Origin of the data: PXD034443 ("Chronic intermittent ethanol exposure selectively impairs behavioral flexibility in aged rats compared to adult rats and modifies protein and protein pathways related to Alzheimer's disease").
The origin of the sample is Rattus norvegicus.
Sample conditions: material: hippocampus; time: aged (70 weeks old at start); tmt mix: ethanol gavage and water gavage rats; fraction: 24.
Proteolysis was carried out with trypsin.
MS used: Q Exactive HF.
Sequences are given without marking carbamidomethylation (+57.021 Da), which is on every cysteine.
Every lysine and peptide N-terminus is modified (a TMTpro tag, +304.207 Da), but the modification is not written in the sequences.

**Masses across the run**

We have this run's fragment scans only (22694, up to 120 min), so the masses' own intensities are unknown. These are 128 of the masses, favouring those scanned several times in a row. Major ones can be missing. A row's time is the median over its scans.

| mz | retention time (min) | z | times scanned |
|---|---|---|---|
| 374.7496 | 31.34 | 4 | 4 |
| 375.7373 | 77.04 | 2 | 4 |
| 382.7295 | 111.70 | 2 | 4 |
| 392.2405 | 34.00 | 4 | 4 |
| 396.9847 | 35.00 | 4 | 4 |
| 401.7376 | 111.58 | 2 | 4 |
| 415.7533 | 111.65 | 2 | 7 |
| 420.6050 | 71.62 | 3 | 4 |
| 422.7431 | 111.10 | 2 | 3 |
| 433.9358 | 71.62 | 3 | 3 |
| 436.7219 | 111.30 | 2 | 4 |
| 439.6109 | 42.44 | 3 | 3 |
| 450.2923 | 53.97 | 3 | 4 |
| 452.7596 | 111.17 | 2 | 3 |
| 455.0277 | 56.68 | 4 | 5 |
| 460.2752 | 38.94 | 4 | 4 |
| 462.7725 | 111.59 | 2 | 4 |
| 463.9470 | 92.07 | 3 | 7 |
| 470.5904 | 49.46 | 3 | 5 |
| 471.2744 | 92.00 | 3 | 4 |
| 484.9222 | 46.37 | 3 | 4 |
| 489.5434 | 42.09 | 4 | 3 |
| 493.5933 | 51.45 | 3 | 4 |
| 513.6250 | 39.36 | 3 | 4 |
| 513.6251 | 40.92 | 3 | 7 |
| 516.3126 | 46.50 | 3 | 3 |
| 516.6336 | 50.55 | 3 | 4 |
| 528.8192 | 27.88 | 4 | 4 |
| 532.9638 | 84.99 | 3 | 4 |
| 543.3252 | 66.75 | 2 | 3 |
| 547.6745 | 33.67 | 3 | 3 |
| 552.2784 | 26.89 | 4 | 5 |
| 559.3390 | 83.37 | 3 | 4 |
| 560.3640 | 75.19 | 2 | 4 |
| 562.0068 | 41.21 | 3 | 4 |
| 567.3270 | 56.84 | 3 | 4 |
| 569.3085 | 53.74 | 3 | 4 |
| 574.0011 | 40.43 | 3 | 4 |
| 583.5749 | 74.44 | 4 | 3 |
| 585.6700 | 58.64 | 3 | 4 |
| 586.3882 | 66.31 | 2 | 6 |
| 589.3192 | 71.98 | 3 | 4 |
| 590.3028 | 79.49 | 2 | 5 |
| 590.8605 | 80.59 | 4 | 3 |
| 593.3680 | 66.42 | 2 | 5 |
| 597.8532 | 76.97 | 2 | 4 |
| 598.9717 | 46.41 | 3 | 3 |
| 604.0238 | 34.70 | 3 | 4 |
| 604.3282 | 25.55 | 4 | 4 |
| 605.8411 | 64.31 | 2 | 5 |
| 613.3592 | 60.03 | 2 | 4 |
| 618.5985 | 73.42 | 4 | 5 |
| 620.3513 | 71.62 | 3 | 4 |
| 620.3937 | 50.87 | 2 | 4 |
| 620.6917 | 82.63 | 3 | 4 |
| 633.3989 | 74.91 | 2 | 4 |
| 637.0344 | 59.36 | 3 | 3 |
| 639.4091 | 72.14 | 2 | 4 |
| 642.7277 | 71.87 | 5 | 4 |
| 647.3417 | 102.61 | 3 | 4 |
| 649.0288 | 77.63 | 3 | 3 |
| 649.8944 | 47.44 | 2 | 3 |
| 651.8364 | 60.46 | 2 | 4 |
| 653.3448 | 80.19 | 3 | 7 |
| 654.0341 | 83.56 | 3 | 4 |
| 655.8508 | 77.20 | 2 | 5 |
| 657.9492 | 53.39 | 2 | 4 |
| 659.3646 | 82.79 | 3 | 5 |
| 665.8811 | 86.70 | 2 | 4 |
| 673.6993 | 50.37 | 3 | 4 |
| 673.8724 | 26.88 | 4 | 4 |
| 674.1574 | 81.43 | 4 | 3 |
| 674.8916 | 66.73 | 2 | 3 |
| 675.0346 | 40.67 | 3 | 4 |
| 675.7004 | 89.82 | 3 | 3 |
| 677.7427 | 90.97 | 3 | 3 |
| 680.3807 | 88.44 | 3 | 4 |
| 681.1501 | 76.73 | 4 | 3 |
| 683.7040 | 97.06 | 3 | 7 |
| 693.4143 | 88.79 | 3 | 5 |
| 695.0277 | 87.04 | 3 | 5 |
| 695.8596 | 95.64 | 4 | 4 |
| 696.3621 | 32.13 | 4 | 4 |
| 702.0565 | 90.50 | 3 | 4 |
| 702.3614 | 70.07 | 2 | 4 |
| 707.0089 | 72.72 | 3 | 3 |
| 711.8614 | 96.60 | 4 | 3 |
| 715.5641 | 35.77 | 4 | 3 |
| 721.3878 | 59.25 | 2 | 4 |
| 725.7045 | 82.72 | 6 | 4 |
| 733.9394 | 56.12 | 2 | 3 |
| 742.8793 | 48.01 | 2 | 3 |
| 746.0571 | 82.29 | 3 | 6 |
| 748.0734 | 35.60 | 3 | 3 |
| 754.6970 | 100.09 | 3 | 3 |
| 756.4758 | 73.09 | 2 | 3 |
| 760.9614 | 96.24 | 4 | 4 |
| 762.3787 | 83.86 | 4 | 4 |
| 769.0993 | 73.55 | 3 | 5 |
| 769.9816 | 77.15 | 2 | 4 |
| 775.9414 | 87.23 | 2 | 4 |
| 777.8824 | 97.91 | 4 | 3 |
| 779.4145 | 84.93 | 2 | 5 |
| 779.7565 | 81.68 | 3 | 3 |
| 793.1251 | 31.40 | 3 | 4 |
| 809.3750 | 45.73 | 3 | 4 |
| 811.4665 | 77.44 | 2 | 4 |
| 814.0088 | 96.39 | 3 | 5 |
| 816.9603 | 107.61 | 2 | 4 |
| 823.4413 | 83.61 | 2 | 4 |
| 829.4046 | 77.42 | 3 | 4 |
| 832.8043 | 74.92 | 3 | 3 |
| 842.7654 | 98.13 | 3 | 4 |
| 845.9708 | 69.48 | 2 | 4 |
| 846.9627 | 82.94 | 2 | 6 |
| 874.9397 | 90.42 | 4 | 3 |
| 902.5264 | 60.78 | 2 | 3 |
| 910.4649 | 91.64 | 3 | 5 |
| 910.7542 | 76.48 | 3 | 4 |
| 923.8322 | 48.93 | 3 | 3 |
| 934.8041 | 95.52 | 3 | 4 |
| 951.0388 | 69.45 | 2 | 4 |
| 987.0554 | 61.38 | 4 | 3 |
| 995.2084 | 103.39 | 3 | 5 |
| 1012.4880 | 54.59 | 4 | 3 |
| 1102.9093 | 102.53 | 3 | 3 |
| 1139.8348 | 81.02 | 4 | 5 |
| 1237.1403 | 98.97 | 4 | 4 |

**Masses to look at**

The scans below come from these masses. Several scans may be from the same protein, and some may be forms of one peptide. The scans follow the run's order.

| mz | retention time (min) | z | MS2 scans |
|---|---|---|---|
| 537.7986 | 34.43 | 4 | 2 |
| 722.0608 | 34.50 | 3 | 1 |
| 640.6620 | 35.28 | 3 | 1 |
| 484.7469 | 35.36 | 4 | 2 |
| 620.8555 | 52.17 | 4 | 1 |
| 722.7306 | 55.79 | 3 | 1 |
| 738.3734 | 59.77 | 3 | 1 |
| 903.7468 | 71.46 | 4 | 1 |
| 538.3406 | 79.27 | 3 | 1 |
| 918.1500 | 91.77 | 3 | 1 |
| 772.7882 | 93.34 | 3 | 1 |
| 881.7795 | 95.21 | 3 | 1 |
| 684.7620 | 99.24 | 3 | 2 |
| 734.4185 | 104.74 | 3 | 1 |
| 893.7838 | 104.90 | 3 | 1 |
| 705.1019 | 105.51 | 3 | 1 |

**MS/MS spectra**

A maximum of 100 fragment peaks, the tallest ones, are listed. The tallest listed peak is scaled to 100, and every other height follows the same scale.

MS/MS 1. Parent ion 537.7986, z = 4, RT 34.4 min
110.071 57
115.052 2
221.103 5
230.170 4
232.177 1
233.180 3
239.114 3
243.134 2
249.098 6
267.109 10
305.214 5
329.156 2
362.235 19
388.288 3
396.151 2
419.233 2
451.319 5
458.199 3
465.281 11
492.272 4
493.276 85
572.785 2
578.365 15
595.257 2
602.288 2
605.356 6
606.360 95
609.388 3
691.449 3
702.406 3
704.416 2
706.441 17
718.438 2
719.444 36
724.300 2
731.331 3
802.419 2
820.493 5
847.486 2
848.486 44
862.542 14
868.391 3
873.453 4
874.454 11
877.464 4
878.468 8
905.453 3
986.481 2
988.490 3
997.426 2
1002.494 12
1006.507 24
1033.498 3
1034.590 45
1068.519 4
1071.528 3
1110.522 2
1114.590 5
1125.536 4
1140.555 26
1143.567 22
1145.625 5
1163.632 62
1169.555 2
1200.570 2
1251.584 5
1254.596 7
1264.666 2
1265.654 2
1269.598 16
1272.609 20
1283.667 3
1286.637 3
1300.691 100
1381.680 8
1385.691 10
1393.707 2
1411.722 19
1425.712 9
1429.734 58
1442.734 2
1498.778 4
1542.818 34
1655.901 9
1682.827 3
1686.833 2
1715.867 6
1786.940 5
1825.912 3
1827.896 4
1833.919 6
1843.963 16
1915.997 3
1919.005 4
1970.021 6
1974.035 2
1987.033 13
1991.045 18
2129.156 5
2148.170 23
Peak assignments: 451.32 -> y1 +K, 609.39 -> y3 +AS, 706.44 -> y4 +P, 862.54 -> y5 +R, 1034.59 -> y7 +GD, 1163.63 -> y8 +E, 1300.69 -> y9 +H, 1429.73 -> y10 +E, 1542.82 -> y11 +I, 1655.90 -> y12 +I, 1786.94 -> y13 +M, 362.24 -> b1 +G, 493.28 -> b2 +M, 606.36 -> b3 +I, 719.44 -> b4 +I, 848.49 -> b5 +E, 1114.59 -> b7 +HE, 1286.64 -> b9 +GD, 1442.73 -> b10 +R, 1145.63 -> y8-H2O, 1283.67 -> y9-NH3, 1411.72 -> y10-H2O, 1425.71 -> b10-NH3, 465.28 -> a2, 578.37 -> a3, 691.45 -> a4, 820.49 -> a5, 2148.17 -> precursor, 239.11 -> int. EH-CO, 243.13 -> int. IE, 249.10 -> int. EH-H2O, 267.11 -> int. EH, 329.16 -> int. GDR, 396.15 -> int. EHE, 458.20 -> int. EGDR, 110.07 -> imm H, 305.21 -> tag ion
Best match: GMIIEHEGDRPASK (confidence 99%)

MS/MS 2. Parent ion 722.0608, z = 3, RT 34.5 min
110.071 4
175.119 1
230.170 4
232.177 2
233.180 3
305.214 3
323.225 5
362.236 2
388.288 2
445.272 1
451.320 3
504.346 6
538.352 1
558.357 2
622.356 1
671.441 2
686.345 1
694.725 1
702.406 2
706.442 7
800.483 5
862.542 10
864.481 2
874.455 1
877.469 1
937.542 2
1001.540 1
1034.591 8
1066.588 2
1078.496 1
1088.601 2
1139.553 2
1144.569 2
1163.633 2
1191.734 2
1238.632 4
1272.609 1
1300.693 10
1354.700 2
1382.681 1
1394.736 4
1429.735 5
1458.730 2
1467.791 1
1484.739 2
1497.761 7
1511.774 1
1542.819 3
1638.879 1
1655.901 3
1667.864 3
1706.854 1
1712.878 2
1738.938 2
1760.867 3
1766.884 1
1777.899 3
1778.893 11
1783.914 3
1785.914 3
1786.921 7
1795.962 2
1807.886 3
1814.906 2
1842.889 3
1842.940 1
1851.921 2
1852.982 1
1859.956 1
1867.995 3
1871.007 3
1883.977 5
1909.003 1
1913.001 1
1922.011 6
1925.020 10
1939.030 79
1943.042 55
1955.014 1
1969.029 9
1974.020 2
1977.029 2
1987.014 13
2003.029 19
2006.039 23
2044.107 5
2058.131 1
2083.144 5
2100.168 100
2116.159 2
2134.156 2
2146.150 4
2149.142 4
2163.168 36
Compared with scan 1, the neutral mass is about 16.00 Da heavier. The peaks in common include that scan's y4, y5, y7, y8, y9, y10, y11 and y12. Moved by the same mass: scan 1's b3 to 622.36, b5 to 864.48, b10 to 1458.73.
Peak assignments: 451.32 -> y1 +K, 538.35 -> y2 +S, 706.44 -> y4 +PA, 862.54 -> y5 +R, 1034.59 -> y7 +GD, 1163.63 -> y8 +E, 1300.69 -> y9 +H, 1429.74 -> y10 +E, 1542.82 -> y11 +I, 1655.90 -> y12 +I, 362.24 -> b1 +G, 622.36 -> b3 +M[Oxidation]I, 864.48 -> b5 +IE, 1001.54 -> b6 +H, 1458.73 -> b10, 1638.88 -> y12-NH3, 1738.94 -> y13-CH4SO, 1785.91 -> y13-NH3, 445.27 -> b2-CH4SO, 558.36 -> b3-CH4SO, 671.44 -> b4-CH4SO, 800.48 -> b5-CH4SO, 937.54 -> b6-CH4SO, 1066.59 -> b7-CH4SO, 1238.63 -> b9-CH4SO, 1394.74 -> b10-CH4SO, 110.07 -> imm H, 305.21 -> tag ion
Best match: GM[Oxidation]IIEHEGDRPASK (confidence 90%)

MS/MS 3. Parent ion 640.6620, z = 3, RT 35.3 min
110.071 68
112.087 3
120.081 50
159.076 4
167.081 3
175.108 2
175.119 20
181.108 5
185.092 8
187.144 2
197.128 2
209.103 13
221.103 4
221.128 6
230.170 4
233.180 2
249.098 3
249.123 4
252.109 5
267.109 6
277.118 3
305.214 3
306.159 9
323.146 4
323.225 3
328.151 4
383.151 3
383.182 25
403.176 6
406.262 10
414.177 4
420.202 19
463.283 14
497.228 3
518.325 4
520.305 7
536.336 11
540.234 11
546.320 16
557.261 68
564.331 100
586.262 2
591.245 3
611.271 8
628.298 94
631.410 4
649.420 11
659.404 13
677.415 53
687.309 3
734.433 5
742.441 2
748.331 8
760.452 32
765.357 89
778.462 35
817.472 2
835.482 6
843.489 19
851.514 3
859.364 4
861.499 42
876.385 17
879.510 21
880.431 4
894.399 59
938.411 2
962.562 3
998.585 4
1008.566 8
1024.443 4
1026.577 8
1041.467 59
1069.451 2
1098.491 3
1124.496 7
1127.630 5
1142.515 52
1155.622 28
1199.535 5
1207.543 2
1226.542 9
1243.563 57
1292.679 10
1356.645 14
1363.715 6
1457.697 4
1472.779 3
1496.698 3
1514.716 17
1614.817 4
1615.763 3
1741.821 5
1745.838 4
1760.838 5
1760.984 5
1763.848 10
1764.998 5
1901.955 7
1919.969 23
Peak assignments: 175.12 -> y1 +R, 306.16 -> y2 +M, 420.20 -> y3 +N, 557.26 -> y4 +H, 628.30 -> y5 +A, 765.36 -> y6 +H, 383.18 -> y6++, 894.40 -> y7 +E, 1041.47 -> y8 +F, 1142.52 -> y9 +T, 1243.56 -> y10 +T, 1356.65 -> y11 +I, 1457.70 -> y12 +T, 1514.72 -> y13 +G, 406.26 -> b1 +T, 463.28 -> b2 +G, 564.33 -> b3 +T, 677.42 -> b4 +I, 778.46 -> b5 +T, 879.51 -> b6 +T, 1026.58 -> b7 +F, 1155.62 -> b8 +E, 1292.68 -> b9 +H, 1363.72 -> b10 +A, 1614.82 -> b12 +HN, 403.18 -> y3-NH3, 540.23 -> y4-NH3, 611.27 -> y5-NH3, 748.33 -> y6-NH3, 876.39 -> y7-H2O, 1024.44 -> y8-NH3, 1124.50 -> y9-H2O, 1226.54 -> y10-NH3, 1496.70 -> y13-H2O, 546.32 -> b3-H2O, 659.40 -> b4-H2O, 760.45 -> b5-H2O, 861.50 -> b6-H2O, 1008.57 -> b7-H2O, 536.34 -> a3, 649.42 -> a4, 851.51 -> a6, 998.59 -> a7, 1127.63 -> a8, 1919.97 -> precursor, 159.08 -> int. GT, 181.11 -> int. HA-CO, 209.10 -> int. HA, 221.13 -> int. TF-CO, 249.10 -> int. EH-H2O, 249.12 -> int. TF, 252.11 -> int. HN, 267.11 -> int. EH, 277.12 -> int. FE, 323.15 -> int. AHN, 383.15 -> int. HNM, 414.18 -> int. FEH, 110.07 -> imm H, 112.09 -> imm R-NH3, 120.08 -> imm F, 305.21 -> tag ion
Best match: TGTITTFEHAHNMR (confidence 99%)

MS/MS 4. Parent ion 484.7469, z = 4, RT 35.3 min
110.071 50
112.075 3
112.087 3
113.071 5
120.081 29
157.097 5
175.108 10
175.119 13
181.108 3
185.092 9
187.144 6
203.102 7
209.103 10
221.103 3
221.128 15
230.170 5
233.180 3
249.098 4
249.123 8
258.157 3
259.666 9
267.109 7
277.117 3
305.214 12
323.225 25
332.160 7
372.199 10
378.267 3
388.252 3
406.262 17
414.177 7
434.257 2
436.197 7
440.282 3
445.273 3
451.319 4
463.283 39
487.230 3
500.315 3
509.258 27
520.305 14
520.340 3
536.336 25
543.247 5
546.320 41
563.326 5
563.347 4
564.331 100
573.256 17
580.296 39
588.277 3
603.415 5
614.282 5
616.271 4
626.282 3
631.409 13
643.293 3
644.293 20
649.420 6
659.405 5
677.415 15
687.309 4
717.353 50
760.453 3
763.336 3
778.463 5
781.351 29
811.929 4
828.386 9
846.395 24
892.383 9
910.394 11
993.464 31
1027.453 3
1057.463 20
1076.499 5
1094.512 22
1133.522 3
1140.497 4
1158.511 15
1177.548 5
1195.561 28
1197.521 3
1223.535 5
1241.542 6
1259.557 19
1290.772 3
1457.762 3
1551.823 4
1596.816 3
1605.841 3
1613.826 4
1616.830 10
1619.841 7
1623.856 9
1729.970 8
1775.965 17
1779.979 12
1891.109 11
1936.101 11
Compared with scan 3, the neutral mass is about 15.99 Da heavier. Shared peaks include that scan's b1, b2, b3, b4, b5 and y1. Moved by the same mass: scan 3's y3 to 436.20, y4 to 573.26, y5 to 644.29, y6 to 781.35, y7 to 910.39.
Peak assignments: 175.12 -> y1 +R, 436.20 -> y3 +NM[Oxidation], 573.26 -> y4 +H, 644.29 -> y5 +A, 781.35 -> y6 +H, 910.39 -> y7 +E, 1057.46 -> y8 +F, 1158.51 -> y9 +T, 1259.56 -> y10 +T, 406.26 -> b1 +T, 463.28 -> b2 +G, 564.33 -> b3 +T, 677.42 -> b4 +I, 778.46 -> b5 +T, 258.16 -> y2-CH4SO, 372.20 -> y3-CH4SO, 509.26 -> y4-CH4SO, 580.30 -> y5-CH4SO, 717.35 -> y6-CH4SO, 846.40 -> y7-CH4SO, 892.38 -> y7-H2O, 993.46 -> y8-CH4SO, 1094.51 -> y9-CH4SO, 1140.50 -> y9-H2O, 1195.56 -> y10-CH4SO, 1241.54 -> y10-H2O, 445.27 -> b2-H2O, 546.32 -> b3-H2O, 659.41 -> b4-H2O, 760.45 -> b5-H2O, 1596.82 -> b12-H2O, 378.27 -> a1, 536.34 -> a3, 649.42 -> a4, 175.11 -> int. TT-CO, 181.11 -> int. HA-CO, 185.09 -> int. TT-H2O, 203.10 -> int. TT, 209.10 -> int. HA, 221.13 -> int. TF-CO, 249.10 -> int. EH-H2O, 249.12 -> int. TF, 267.11 -> int. EH, 277.12 -> int. FE, 414.18 -> int. FEH, 110.07 -> imm H, 112.09 -> imm R-NH3, 120.08 -> imm F, 305.21 -> tag ion
Best match: TGTITTFEHAHNM[Oxidation]R (confidence 99%)

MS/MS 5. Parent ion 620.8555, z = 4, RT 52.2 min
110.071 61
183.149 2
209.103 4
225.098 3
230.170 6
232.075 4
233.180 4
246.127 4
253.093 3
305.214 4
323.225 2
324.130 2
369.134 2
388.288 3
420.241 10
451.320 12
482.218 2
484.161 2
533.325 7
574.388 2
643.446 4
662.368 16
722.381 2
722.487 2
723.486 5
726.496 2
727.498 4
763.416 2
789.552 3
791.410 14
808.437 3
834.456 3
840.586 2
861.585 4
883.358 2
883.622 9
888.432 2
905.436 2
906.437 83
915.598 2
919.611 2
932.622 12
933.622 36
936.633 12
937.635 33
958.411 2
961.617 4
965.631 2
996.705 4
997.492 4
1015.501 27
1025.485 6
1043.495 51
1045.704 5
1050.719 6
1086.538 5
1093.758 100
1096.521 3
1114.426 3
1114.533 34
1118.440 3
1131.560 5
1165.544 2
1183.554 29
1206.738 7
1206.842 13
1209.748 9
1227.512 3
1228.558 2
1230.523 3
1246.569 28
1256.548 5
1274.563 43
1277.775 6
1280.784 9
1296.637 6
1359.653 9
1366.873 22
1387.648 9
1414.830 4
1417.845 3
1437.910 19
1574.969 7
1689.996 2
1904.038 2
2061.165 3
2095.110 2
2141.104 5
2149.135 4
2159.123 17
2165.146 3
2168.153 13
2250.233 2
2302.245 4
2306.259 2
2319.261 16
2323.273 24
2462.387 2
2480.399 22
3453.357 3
Peak assignments: 451.32 -> y1 +K, 883.62 -> y2 +K, 996.71 -> y3 +I, 1093.76 -> y4 +P, 1206.84 -> y5 +I, 1366.87 -> y6 +C, 1437.91 -> y7 +A, 1574.97 -> y8 +H, 1690.00 -> y9 +D, 2061.17 -> y12 +LEE, 420.24 -> b1 +D, 533.33 -> b2 +L, 662.37 -> b3 +E, 791.41 -> b4 +E, 906.44 -> b5 +D, 1043.50 -> b6 +H, 1114.53 -> b7 +A, 1274.56 -> b8 +C, 1387.65 -> b9 +I, 888.43 -> b5-H2O, 1025.49 -> b6-H2O, 1096.52 -> b7-H2O, 1256.55 -> b8-H2O, 763.42 -> a4, 1015.50 -> a6, 1086.54 -> a7, 1246.57 -> a8, 1359.65 -> a9, 2480.40 -> precursor, 209.10 -> int. HA, 225.10 -> int. DH-CO, 232.08 -> int. AC, 253.09 -> int. DH, 324.13 -> int. DHA, 369.13 -> int. HAC, 482.22 -> int. HACI, 484.16 -> int. DHAC, 643.45 -> int. PIK, 110.07 -> imm H, 305.21 -> tag ion
Best match: DLEEDHACIPIKK (confidence 99%)

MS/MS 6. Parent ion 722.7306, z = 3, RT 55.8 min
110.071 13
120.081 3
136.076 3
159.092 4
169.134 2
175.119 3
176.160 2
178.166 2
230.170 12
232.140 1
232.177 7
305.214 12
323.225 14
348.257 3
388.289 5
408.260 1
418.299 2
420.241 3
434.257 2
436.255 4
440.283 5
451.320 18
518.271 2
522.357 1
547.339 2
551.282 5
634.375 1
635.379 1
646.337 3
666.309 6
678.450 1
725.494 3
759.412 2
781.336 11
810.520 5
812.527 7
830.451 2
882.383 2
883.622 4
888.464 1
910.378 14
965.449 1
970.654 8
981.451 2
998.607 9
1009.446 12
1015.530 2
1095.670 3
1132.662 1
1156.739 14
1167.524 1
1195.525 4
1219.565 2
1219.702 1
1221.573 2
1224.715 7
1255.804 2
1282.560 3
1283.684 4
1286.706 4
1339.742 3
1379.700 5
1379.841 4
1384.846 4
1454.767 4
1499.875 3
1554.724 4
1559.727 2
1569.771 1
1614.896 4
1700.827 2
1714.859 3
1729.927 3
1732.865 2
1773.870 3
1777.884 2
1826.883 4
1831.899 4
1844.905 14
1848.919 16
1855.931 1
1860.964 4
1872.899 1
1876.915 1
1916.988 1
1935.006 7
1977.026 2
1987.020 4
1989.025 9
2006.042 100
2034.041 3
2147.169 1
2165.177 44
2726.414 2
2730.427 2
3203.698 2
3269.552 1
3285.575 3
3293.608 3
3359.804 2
Peak assignments: 451.32 -> y1 +K, 883.62 -> y2 +K, 970.65 -> y3 +S, 1156.74 -> y4 +W, 1255.80 -> y5 +V, 1384.85 -> y6 +E, 1499.88 -> y7 +D, 1614.90 -> y8 +D, 1729.93 -> y9 +D, 436.26 -> b1 +M, 551.28 -> b2 +D, 666.31 -> b3 +D, 781.34 -> b4 +D, 910.38 -> b5 +E, 1009.45 -> b6 +V, 1195.53 -> b7 +W, 1282.56 -> b8 +S, 1714.86 -> b9 +K, 408.26 -> a1, 882.38 -> a5, 981.45 -> a6, 1167.52 -> a7, 2165.18 -> precursor, 159.09 -> imm W, 305.21 -> tag ion
Best match: MDDDEVWSKK with an M+1 precursor (confidence 99%)

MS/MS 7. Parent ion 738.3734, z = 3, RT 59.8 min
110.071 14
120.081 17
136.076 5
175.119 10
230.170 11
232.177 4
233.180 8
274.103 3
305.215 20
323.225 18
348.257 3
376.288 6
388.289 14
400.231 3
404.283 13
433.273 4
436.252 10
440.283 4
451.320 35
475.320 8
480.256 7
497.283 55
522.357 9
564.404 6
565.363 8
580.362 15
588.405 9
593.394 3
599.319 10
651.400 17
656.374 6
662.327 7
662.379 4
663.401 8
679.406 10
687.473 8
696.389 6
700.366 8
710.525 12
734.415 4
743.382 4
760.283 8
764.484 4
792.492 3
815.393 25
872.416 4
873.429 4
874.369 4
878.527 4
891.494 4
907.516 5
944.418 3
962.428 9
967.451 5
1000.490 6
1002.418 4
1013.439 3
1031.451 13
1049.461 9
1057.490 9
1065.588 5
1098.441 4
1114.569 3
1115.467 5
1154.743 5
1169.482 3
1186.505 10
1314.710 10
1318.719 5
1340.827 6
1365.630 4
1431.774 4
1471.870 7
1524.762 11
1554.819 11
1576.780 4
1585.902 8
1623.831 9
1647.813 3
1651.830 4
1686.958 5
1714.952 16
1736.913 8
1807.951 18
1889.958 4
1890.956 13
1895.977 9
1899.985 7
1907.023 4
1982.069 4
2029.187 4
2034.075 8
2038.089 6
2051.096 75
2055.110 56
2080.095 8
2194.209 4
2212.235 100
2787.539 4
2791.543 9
Peak assignments: 451.32 -> y1 +K, 565.36 -> y2 +N, 679.41 -> y3 +N, 792.49 -> y4 +L, 907.52 -> y5 +D, 1065.59 -> y7 +SA, 436.25 -> b1 +M, 599.32 -> b2 +Y, 700.37 -> b3 +T, 815.39 -> b4 +D, 962.43 -> b5 +M[Oxidation], 1049.46 -> b6 +S, 662.38 -> y3-NH3, 944.42 -> b5-H2O, 1031.45 -> b6-H2O, 136.08 -> imm Y, 305.22 -> tag ion
Best match: MYTDM[Oxidation]SVSADLNNK (confidence 99%)

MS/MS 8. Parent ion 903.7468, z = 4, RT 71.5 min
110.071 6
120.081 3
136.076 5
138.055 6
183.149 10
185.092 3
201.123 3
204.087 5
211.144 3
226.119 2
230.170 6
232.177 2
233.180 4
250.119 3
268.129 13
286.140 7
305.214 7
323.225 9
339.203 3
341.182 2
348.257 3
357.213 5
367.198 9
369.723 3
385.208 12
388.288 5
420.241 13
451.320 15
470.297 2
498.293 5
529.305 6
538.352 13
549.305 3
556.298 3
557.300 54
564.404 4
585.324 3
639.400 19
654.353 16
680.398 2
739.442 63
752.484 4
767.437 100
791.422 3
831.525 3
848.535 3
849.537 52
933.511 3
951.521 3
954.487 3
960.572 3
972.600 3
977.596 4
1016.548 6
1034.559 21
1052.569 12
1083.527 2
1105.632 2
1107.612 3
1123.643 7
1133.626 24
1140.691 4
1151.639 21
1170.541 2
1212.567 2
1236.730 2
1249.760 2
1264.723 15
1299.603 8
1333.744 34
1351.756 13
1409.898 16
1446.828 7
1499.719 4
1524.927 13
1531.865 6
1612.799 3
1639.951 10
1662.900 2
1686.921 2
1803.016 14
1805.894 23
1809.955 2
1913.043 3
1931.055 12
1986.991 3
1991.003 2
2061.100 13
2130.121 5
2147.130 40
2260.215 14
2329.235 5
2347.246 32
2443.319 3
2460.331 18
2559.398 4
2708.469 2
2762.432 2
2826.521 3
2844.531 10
Peak assignments: 451.32 -> y1 +K, 538.35 -> y2 +S, 639.40 -> y3 +T, 752.48 -> y4 +L, 849.54 -> y5 +P, 977.60 -> y6 +Q, 1409.90 -> y7 +K, 1524.93 -> y8 +D, 1639.95 -> y9 +D, 1803.02 -> y10 +Y, 2061.10 -> y12 +EE, 420.24 -> b1 +D, 557.30 -> b2 +H, 654.35 -> b3 +P, 767.44 -> b4 +I, 951.52 -> b6 +PS, 1052.57 -> b7 +T, 1151.64 -> b8 +V, 1264.72 -> b9 +I, 1351.76 -> b10 +S, 1809.96 -> b14, 831.53 -> y5-H2O, 960.57 -> y6-NH3, 2130.12 -> y13-H2O, 2443.32 -> y16-H2O, 933.51 -> b6-H2O, 1034.56 -> b7-H2O, 1133.63 -> b8-H2O, 1333.74 -> b10-H2O, 1446.83 -> b11-H2O, 1662.90 -> b13-H2O, 529.31 -> a2, 739.44 -> a4, 1123.64 -> a8, 1236.73 -> a9, 183.15 -> int. PI-CO, 185.09 -> int. PS, 201.12 -> int. TV, 211.14 -> int. PI, 226.12 -> int. QP, 268.13 -> int. PST-H2O, 286.14 -> int. PST, 339.20 -> int. QPL, 385.21 -> int. PSTV, 498.29 -> int. PSTVI, 585.32 -> int. PSTVIS, 791.42 -> int. DDKQ, 110.07 -> imm H, 136.08 -> imm Y, 305.21 -> tag ion
Best match: DHPIPSTVISISEEYDDKQPLTSK (confidence 99%)

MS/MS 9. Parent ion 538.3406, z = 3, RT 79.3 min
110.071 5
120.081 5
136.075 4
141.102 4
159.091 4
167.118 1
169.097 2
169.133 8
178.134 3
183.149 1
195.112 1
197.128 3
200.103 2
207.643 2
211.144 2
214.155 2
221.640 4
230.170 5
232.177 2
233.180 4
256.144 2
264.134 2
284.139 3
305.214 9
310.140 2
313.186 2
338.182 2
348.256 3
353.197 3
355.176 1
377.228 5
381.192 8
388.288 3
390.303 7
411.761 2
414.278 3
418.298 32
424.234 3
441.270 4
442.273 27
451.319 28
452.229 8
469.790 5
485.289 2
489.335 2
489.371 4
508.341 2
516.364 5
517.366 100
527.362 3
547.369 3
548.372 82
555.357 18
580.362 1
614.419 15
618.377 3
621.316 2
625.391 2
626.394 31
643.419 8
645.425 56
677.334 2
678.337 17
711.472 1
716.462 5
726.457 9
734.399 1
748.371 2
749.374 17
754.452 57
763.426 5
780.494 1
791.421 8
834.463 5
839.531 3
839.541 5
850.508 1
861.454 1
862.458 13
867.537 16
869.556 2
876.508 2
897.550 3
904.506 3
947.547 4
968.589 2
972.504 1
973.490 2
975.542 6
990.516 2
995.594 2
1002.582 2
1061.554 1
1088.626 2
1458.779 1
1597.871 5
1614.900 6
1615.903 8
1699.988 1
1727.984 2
Peak assignments: 451.32 -> y1 +K, 548.37 -> y2 +P, 645.43 -> y3 +P, 716.46 -> y4 +A, 418.30 -> b1 +I, 517.37 -> b2 +V, 614.42 -> b3 +P, 711.47 -> b4 +P, 897.55 -> b5 +W, 968.59 -> b6 +A, 390.30 -> a1, 489.37 -> a2, 869.56 -> a5, 141.10 -> int. AP-CO, 167.12 -> int. PP-CO, 169.10 -> int. AP, 169.13 -> int. VP-CO, 195.11 -> int. PP, 197.13 -> int. VP, 256.14 -> int. PW-CO, 284.14 -> int. PW, 355.18 -> int. PWA, 381.19 -> int. PPW, 452.23 -> int. PPWA, 159.09 -> imm W, 305.21 -> tag ion
Best match: IVPPWAPPK (confidence 99%)

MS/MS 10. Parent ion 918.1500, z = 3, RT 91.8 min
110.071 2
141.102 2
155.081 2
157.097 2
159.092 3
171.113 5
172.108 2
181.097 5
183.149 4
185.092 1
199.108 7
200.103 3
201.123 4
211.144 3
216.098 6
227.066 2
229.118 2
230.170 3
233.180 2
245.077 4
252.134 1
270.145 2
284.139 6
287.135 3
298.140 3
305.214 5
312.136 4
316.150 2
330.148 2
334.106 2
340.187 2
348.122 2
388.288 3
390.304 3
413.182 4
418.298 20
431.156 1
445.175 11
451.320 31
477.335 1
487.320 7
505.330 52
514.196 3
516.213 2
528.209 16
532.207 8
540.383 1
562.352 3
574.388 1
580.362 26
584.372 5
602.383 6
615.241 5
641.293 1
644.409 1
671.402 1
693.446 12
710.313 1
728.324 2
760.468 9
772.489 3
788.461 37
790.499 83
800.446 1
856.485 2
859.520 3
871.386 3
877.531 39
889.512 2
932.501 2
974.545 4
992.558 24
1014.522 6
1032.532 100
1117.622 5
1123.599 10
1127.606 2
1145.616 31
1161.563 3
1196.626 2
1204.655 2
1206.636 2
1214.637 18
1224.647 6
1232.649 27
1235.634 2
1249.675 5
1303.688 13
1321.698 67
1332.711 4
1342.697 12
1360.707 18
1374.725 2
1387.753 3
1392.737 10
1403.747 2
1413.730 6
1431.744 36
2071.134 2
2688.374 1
Peak assignments: 451.32 -> y1 +K, 580.36 -> y2 +E, 693.45 -> y3 +L, 790.50 -> y4 +P, 877.53 -> y5 +S, 992.56 -> y6 +D, 1123.60 -> y7 +M, 1224.65 -> y8 +T, 1321.70 -> y9 +P, 1392.74 -> y10 +A, 418.30 -> b1 +L, 505.33 -> b2 +S, 602.38 -> b3 +P, 788.46 -> b4 +W, 1032.53 -> b6 +ED, 1145.62 -> b7 +L, 1232.65 -> b8 +S, 1360.71 -> b9 +Q, 1431.74 -> b10 +A, 562.35 -> y2-H2O, 772.49 -> y4-H2O, 859.52 -> y5-H2O, 974.55 -> y6-H2O, 1206.64 -> y8-H2O, 1303.69 -> y9-H2O, 1374.73 -> y10-H2O, 487.32 -> b2-H2O, 584.37 -> b3-H2O, 1014.52 -> b6-H2O, 1127.61 -> b7-H2O, 1214.64 -> b8-H2O, 1342.70 -> b9-H2O, 1413.73 -> b10-H2O, 390.30 -> a1, 477.34 -> a2, 574.39 -> a3, 760.47 -> a4, 1117.62 -> a7, 1204.66 -> a8, 1332.71 -> a9, 1403.75 -> a10, 157.10 -> int. SP-CO, 171.11 -> int. PT-CO, 172.11 -> int. QA-CO, 181.10 -> int. PT-H2O, 183.15 -> int. PL-CO, 185.09 -> int. SP, 199.11 -> int. PT, 200.10 -> int. QA, 201.12 -> int. LS, 211.14 -> int. PL, 216.10 -> int. SQ, 227.07 -> int. ED-H2O, 229.12 -> int. DL, 245.08 -> int. ED, 252.13 -> int. APT-H2O, 270.15 -> int. APT, 284.14 -> int. PW, 287.14 -> int. SQA, 298.14 -> int. DLS-H2O, 312.14 -> int. PTM-H2O, 316.15 -> int. DLS, 330.15 -> int. PTM, 334.11 -> int. MDS, 340.19 -> int. PLE, 348.12 -> int. TMD, 413.18 -> int. PWE, 431.16 -> int. WED, 445.18 -> int. PTMD, 528.21 -> int. PWED, 532.21 -> int. PTMDS, 641.29 -> int. PWEDL, 728.32 -> int. PWEDLS, 159.09 -> imm W, 305.21 -> tag ion
Best match: LSPWEDLSQAPTMDSPLEK (confidence 99%)

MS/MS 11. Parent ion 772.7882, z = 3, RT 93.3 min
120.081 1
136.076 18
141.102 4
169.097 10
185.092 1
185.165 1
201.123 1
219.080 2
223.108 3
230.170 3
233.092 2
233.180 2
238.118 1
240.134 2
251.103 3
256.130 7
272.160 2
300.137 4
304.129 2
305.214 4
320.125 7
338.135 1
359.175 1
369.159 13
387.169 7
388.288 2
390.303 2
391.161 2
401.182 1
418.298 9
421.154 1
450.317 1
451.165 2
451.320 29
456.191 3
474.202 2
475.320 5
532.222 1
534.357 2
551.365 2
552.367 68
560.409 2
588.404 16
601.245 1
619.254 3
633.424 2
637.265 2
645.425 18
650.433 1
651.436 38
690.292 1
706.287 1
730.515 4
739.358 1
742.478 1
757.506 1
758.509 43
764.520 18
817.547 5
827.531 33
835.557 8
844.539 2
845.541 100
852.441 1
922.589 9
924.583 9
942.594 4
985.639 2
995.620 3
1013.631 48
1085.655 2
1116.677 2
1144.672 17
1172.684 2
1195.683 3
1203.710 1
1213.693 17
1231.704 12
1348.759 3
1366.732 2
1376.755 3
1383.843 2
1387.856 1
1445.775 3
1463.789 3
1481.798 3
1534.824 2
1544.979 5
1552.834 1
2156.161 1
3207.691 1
Peak assignments: 451.32 -> y1 +K, 552.37 -> y2 +T, 651.44 -> y3 +V, 764.52 -> y4 +L, 835.56 -> y5 +A, 922.59 -> y6 +S, 1085.66 -> y7 +Y, 1172.68 -> y8 +S, 418.30 -> b1 +I, 475.32 -> b2 +G, 588.40 -> b3 +I, 645.43 -> b4 +G, 758.51 -> b5 +L, 845.54 -> b6 +S, 942.59 -> b7 +P, 1013.63 -> b8 +A, 1144.67 -> b9 +M, 1231.70 -> b10 +S, 1481.80 -> b12 +YS, 1552.83 -> b13 +A, 534.36 -> y2-H2O, 633.42 -> y3-H2O, 817.55 -> y5-H2O, 827.53 -> b6-H2O, 924.58 -> b7-H2O, 995.62 -> b8-H2O, 1213.69 -> b10-H2O, 1376.76 -> b11-H2O, 1463.79 -> b12-H2O, 1534.82 -> b13-H2O, 390.30 -> a1, 560.41 -> a3, 730.52 -> a5, 985.64 -> a8, 1116.68 -> a9, 1203.71 -> a10, 141.10 -> int. PA-CO, 169.10 -> int. PA, 185.09 -> int. SP, 201.12 -> int. LS, 219.08 -> int. MS, 223.11 -> int. SY-CO, 233.09 -> int. SY-H2O, 238.12 -> int. SPA-H2O, 251.10 -> int. SY, 256.13 -> int. SPA, 272.16 -> int. SAL, 300.14 -> int. PAM, 320.13 -> int. SYS-H2O, 338.14 -> int. SYS, 387.17 -> int. SPAM, 637.27 -> int. PAMSYS, 136.08 -> imm Y, 305.21 -> tag ion
Best match: IGIGLSPAMSYSALVTK (confidence 99%)

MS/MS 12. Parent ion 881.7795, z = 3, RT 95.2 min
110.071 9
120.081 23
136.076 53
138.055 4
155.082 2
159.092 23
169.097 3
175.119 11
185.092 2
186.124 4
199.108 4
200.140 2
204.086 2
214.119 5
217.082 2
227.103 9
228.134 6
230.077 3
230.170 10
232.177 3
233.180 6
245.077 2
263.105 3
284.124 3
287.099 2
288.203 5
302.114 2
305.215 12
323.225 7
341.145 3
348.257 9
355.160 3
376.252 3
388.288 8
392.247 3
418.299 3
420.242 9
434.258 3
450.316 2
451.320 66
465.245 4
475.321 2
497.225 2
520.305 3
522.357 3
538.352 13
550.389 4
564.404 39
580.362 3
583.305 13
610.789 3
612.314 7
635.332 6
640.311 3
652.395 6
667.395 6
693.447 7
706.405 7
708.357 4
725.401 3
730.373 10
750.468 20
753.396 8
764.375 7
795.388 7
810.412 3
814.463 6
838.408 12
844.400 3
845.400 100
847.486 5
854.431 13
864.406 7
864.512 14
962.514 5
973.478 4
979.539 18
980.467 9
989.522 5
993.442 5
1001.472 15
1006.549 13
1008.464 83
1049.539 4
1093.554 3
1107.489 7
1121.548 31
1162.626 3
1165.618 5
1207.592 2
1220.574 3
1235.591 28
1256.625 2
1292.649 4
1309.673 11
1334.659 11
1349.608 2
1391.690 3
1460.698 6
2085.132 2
Peak assignments: 451.32 -> y1 +K, 564.40 -> y2 +L, 693.45 -> y3 +E, 750.47 -> y4 +G, 864.51 -> y5 +N, 979.54 -> y6 +D, 1165.62 -> y7 +W, 1309.67 -> y9 +GS, 420.24 -> b1 +D, 583.31 -> b2 +Y, 730.37 -> b3 +F, 845.40 -> b4 +D, 1008.46 -> b5 +Y, 1121.55 -> b6 +I, 1235.59 -> b7 +N, 1334.66 -> b8 +V, 1391.69 -> b9 +G, 847.49 -> y5-NH3, 962.51 -> y6-NH3, 1292.65 -> y9-NH3, 1460.70 -> b10-H2O, 392.25 -> a1, 980.47 -> a5, 1093.55 -> a6, 1207.59 -> a7, 186.12 -> int. NV-CO, 200.14 -> int. IN-CO, 214.12 -> int. NV, 228.13 -> int. IN, 230.08 -> int. DN, 263.11 -> int. FD, 287.10 -> int. DNG, 302.11 -> int. WD, 120.08 -> imm F, 136.08 -> imm Y, 159.09 -> imm W, 305.22 -> tag ion
Best match: DYFDYINVGSWDNGELK (confidence 99%)

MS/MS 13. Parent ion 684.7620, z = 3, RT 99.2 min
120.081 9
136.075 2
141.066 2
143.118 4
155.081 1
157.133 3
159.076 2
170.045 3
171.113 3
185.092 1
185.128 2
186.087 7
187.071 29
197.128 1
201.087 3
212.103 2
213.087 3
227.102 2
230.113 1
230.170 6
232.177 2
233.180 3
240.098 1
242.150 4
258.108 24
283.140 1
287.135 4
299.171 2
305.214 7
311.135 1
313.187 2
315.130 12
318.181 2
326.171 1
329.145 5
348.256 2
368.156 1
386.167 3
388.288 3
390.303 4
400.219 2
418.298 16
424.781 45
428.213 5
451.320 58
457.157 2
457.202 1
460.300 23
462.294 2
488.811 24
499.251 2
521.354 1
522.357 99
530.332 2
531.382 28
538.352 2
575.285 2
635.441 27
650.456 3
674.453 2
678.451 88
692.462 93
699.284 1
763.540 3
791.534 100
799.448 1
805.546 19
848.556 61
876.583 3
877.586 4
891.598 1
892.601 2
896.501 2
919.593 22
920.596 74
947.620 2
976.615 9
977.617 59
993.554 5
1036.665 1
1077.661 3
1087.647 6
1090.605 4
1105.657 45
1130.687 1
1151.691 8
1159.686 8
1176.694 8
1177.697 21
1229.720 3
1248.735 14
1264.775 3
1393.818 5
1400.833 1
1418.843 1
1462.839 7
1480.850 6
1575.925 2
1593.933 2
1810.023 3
Peak assignments: 451.32 -> y1 +K, 522.36 -> y2 +A, 635.44 -> y3 +I, 692.46 -> y4 +G, 805.55 -> y5 +L, 876.58 -> y6 +A, 947.62 -> y7 +A, 418.30 -> b1 +I, 531.38 -> b2 +L, 678.45 -> b3 +F, 791.53 -> b4 +L, 848.56 -> b5 +G, 919.59 -> b6 +A, 976.62 -> b7 +G, 1105.66 -> b8 +E, 1176.69 -> b9 +A, 674.45 -> y4-H2O, 1087.65 -> b8-H2O, 1229.72 -> b10-H2O, 390.30 -> a1, 650.46 -> a3, 763.54 -> a4, 891.60 -> a6, 1077.66 -> a8, 143.12 -> int. LG-CO, 157.13 -> int. AL-CO, 159.08 -> int. GE-CO, 171.11 -> int. LG, 185.13 -> int. AL, 186.09 -> int. GAG, 187.07 -> int. GE, 201.09 -> int. EA, 240.10 -> int. AGE-H2O, 242.15 -> int. LGA, 258.11 -> int. AGE, 299.17 -> int. LGAG, 313.19 -> int. AALG, 315.13 -> int. GAGE, 318.18 -> int. FLG, 329.15 -> int. AGEA, 120.08 -> imm F, 305.21 -> tag ion
Best match: ILFLGAGEAALGIAK (confidence 99%)

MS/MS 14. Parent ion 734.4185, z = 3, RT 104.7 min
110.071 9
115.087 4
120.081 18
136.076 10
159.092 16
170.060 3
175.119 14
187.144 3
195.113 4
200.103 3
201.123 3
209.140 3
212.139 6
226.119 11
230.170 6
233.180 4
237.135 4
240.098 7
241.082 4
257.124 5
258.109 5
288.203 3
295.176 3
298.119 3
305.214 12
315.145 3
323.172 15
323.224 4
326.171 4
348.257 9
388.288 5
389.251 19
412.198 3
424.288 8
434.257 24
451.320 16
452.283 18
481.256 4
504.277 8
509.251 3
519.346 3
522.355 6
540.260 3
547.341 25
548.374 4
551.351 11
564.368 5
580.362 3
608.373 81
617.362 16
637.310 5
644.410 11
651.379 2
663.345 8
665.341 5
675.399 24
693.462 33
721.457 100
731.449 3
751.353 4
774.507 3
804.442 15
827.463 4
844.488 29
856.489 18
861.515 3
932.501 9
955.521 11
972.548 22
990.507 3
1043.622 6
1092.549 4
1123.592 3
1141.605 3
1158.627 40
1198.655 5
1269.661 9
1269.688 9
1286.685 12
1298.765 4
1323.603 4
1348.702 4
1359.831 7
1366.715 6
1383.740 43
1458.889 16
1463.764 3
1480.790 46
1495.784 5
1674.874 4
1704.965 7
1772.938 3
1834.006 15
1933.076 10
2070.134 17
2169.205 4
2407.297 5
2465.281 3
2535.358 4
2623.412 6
Peak assignments: 175.12 -> y1 +R, 288.20 -> y2 +L, 389.25 -> y3 +T, 504.28 -> y4 +D, 617.36 -> y5 +L, 844.49 -> y7 +NI, 972.55 -> y8 +Q, 1158.63 -> y9 +W, 1286.69 -> y10 +Q, 1383.74 -> y11 +P, 1480.79 -> y12 +P, 452.28 -> b1 +F, 551.35 -> b2 +V, 608.37 -> b3 +G, 721.46 -> b4 +L, 1043.62 -> b7 +PPQ, 827.46 -> y7-NH3, 955.52 -> y8-NH3, 1141.61 -> y9-NH3, 1269.66 -> y10-NH3, 1366.72 -> y11-NH3, 1463.76 -> y12-NH3, 424.29 -> a1, 693.46 -> a4, 195.11 -> int. PP, 226.12 -> int. PQ, 315.15 -> int. QW, 323.17 -> int. PPQ, 412.20 -> int. PQW, 509.25 -> int. PPQW, 540.26 -> int. PQWQ, 637.31 -> int. PPQWQ, 751.35 -> int. PPQWQN, 120.08 -> imm F, 159.09 -> imm W, 305.21 -> tag ion
Best match: FVGLPPQWQNILDTLR (confidence 99%)

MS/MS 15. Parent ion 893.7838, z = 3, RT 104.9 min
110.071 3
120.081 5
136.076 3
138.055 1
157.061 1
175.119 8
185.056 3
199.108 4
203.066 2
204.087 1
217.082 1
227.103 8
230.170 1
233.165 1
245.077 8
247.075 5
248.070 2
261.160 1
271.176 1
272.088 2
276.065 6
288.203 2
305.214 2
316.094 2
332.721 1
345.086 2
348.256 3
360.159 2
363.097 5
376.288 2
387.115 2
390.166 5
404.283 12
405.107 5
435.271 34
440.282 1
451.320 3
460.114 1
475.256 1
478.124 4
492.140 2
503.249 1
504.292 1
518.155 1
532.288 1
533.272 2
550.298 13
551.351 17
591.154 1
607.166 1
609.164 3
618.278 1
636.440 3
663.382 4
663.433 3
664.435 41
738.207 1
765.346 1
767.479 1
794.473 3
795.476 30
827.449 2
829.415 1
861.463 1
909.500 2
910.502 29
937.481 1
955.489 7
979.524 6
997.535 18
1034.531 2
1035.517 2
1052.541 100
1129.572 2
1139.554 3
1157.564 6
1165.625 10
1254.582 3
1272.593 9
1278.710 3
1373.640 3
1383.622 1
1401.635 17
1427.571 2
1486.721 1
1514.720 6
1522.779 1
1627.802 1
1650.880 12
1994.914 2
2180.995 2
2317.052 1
Peak assignments: 175.12 -> y1 +R, 288.20 -> y2 +I, 435.27 -> y3 +F, 550.30 -> y4 +N[Deamidated], 663.38 -> y5 +L, 955.49 -> y7 +EY, 1052.54 -> y8 +P, 1165.63 -> y9 +I, 1278.71 -> y10 +L, 1522.78 -> y12 +DE, 404.28 -> b1 +V, 551.35 -> b2 +F, 664.44 -> b3 +I, 795.48 -> b4 +M, 910.50 -> b5 +D, 997.54 -> b6 +S, 1157.56 -> b7 +C, 1272.59 -> b8 +D, 1401.64 -> b9 +E, 1514.72 -> b10 +L, 1627.80 -> b11 +I, 271.18 -> y2-NH3, 532.29 -> y4-H2O, 533.27 -> y4-NH3, 937.48 -> y7-H2O, 1034.53 -> y8-H2O, 1035.52 -> y8-NH3, 979.52 -> b6-H2O, 1139.55 -> b7-H2O, 1254.58 -> b8-H2O, 1383.62 -> b9-H2O, 376.29 -> a1, 636.44 -> a3, 767.48 -> a4, 1129.57 -> a7, 1373.64 -> a9, 1486.72 -> a10, 185.06 -> int. DS-H2O, 199.11 -> int. PE-CO, 203.07 -> int. DS, 217.08 -> int. DE-CO, 227.10 -> int. PE, 233.17 -> int. FI-CO, 245.08 -> int. DE, 247.08 -> int. MD, 248.07 -> int. SC, 261.16 -> int. FI, 276.07 -> int. CD, 345.09 -> int. DSC-H2O, 360.16 -> int. IMD, 363.10 -> int. DSC, 390.17 -> int. PEY, 405.11 -> int. CDE, 478.12 -> int. DSCD, 492.14 -> int. SCDE, 503.25 -> int. IPEY, 618.28 -> int. PEYLN[Deamidated], 765.35 -> int. PEYLN[Deamidated]F, 120.08 -> imm F, 136.08 -> imm Y, 305.21 -> tag ion
Best match: VFIMDSCDELIPEYLN[Deamidated]FIR (confidence 99%)

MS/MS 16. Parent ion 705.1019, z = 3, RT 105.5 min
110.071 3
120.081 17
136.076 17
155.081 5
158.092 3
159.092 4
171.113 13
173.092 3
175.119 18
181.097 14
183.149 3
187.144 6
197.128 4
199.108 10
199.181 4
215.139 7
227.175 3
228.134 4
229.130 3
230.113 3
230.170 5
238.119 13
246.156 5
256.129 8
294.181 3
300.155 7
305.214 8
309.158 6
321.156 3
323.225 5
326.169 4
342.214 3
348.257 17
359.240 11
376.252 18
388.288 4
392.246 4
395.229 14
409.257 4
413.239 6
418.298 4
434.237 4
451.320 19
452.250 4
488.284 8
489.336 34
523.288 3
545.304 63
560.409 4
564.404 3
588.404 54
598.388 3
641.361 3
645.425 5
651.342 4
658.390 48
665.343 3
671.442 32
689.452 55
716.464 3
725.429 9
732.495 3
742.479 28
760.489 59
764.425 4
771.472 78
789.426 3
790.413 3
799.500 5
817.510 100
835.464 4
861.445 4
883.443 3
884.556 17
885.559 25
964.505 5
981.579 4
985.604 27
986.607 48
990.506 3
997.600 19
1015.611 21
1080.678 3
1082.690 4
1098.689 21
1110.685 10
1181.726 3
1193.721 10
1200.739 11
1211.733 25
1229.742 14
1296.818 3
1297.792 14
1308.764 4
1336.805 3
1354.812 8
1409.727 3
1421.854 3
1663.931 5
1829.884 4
Peak assignments: 175.12 -> y1 +R, 246.16 -> y2 +A, 359.24 -> y3 +L, 488.28 -> y4 +E, 545.30 -> y5 +G, 658.39 -> y6 +L, 771.47 -> y7 +L, 884.56 -> y8 +I, 985.60 -> y9 +T, 1098.69 -> y10 +L, 376.25 -> b1 +A, 489.34 -> b2 +L, 588.40 -> b3 +V, 689.45 -> b4 +T, 760.49 -> b5 +A, 817.51 -> b6 +G, 1015.61 -> b8 +PT, 1229.74 -> b10 +LT, 158.09 -> y1-NH3, 229.13 -> y2-NH3, 342.21 -> y3-NH3, 641.36 -> y6-NH3, 1080.68 -> y10-H2O, 1181.73 -> y11-H2O, 671.44 -> b4-H2O, 742.48 -> b5-H2O, 799.50 -> b6-H2O, 997.60 -> b8-H2O, 1110.69 -> b9-H2O, 1211.73 -> b10-H2O, 348.26 -> a1, 560.41 -> a3, 732.50 -> a5, 155.08 -> int. GP, 171.11 -> int. LG, 173.09 -> int. TA, 181.10 -> int. PT-H2O, 187.14 -> int. TL-CO, 197.13 -> int. TL-H2O, 199.11 -> int. PT, 199.18 -> int. IL-CO, 215.14 -> int. TL, 227.18 -> int. IL, 230.11 -> int. TAG, 238.12 -> int. GPT-H2O, 256.13 -> int. GPT, 300.16 -> int. LGE, 413.24 -> int. PTLT, 305.21 -> tag ion
Best match: ALVTAGPTLTILLGELAR (confidence 99%)

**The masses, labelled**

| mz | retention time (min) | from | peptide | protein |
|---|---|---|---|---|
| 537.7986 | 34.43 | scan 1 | GMIIEHEGDRPASK | Slc8a1 |
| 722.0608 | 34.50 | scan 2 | GM[Oxidation]IIEHEGDRPASK | Slc8a1 |
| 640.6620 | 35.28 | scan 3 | TGTITTFEHAHNMR | Eef2 |
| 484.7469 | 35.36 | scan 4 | TGTITTFEHAHNM[Oxidation]R | Eef2 |
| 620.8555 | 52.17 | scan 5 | DLEEDHACIPIKK | Eef2 |
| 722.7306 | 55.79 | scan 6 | MDDDEVWSKK with an M+1 precursor | Grm5 |
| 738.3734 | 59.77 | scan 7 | MYTDM[Oxidation]SVSADLNNK | Cul2 |
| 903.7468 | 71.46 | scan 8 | DHPIPSTVISISEEYDDKQPLTSK | Slc8a1 |
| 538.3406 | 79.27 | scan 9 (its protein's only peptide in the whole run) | IVPPWAPPK | Mrpl45 (rests on one peptide) |
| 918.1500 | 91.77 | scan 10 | LSPWEDLSQAPTMDSPLEK | Plppr2 |
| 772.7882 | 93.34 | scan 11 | IGIGLSPAMSYSALVTK | Grm5 |
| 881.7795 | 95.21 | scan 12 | DYFDYINVGSWDNGELK | Grm5 |
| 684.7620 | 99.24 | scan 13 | ILFLGAGEAALGIAK | Me2 |
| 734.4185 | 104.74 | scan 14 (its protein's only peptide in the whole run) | FVGLPPQWQNILDTLR | Pak6 (rests on one peptide) |
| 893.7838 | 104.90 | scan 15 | VFIMDSCDELIPEYLN[Deamidated]FIR | Hsp90ab1 |
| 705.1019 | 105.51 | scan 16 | ALVTAGPTLTILLGELAR | Plppr2 |

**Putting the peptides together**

- Scans 1, 2 and 8: 2 peptides of Sodium/calcium exchanger 1 (Slc8a1, A0A8I5ZXH4). These scans cover residues 270-283 and 652-675 of its 965 residues.
- Scans 3, 4 and 5: 2 peptides of Elongation factor 2 (Eef2, P05197). These scans cover residues 482-495 and 560-572 of its 858 residues.
- Scans 6, 11 and 12: 3 peptides of Metabotropic glutamate receptor 5 (Grm5, P31424). These scans cover residues 476-502 and 648-664 of its 1203 residues.
- Scans 10 and 16: 2 peptides of Phospholipid phosphatase-related protein type 2 (Plppr2, Q6W5G4). These scans cover residues 76-93 and 298-316 of its 343 residues.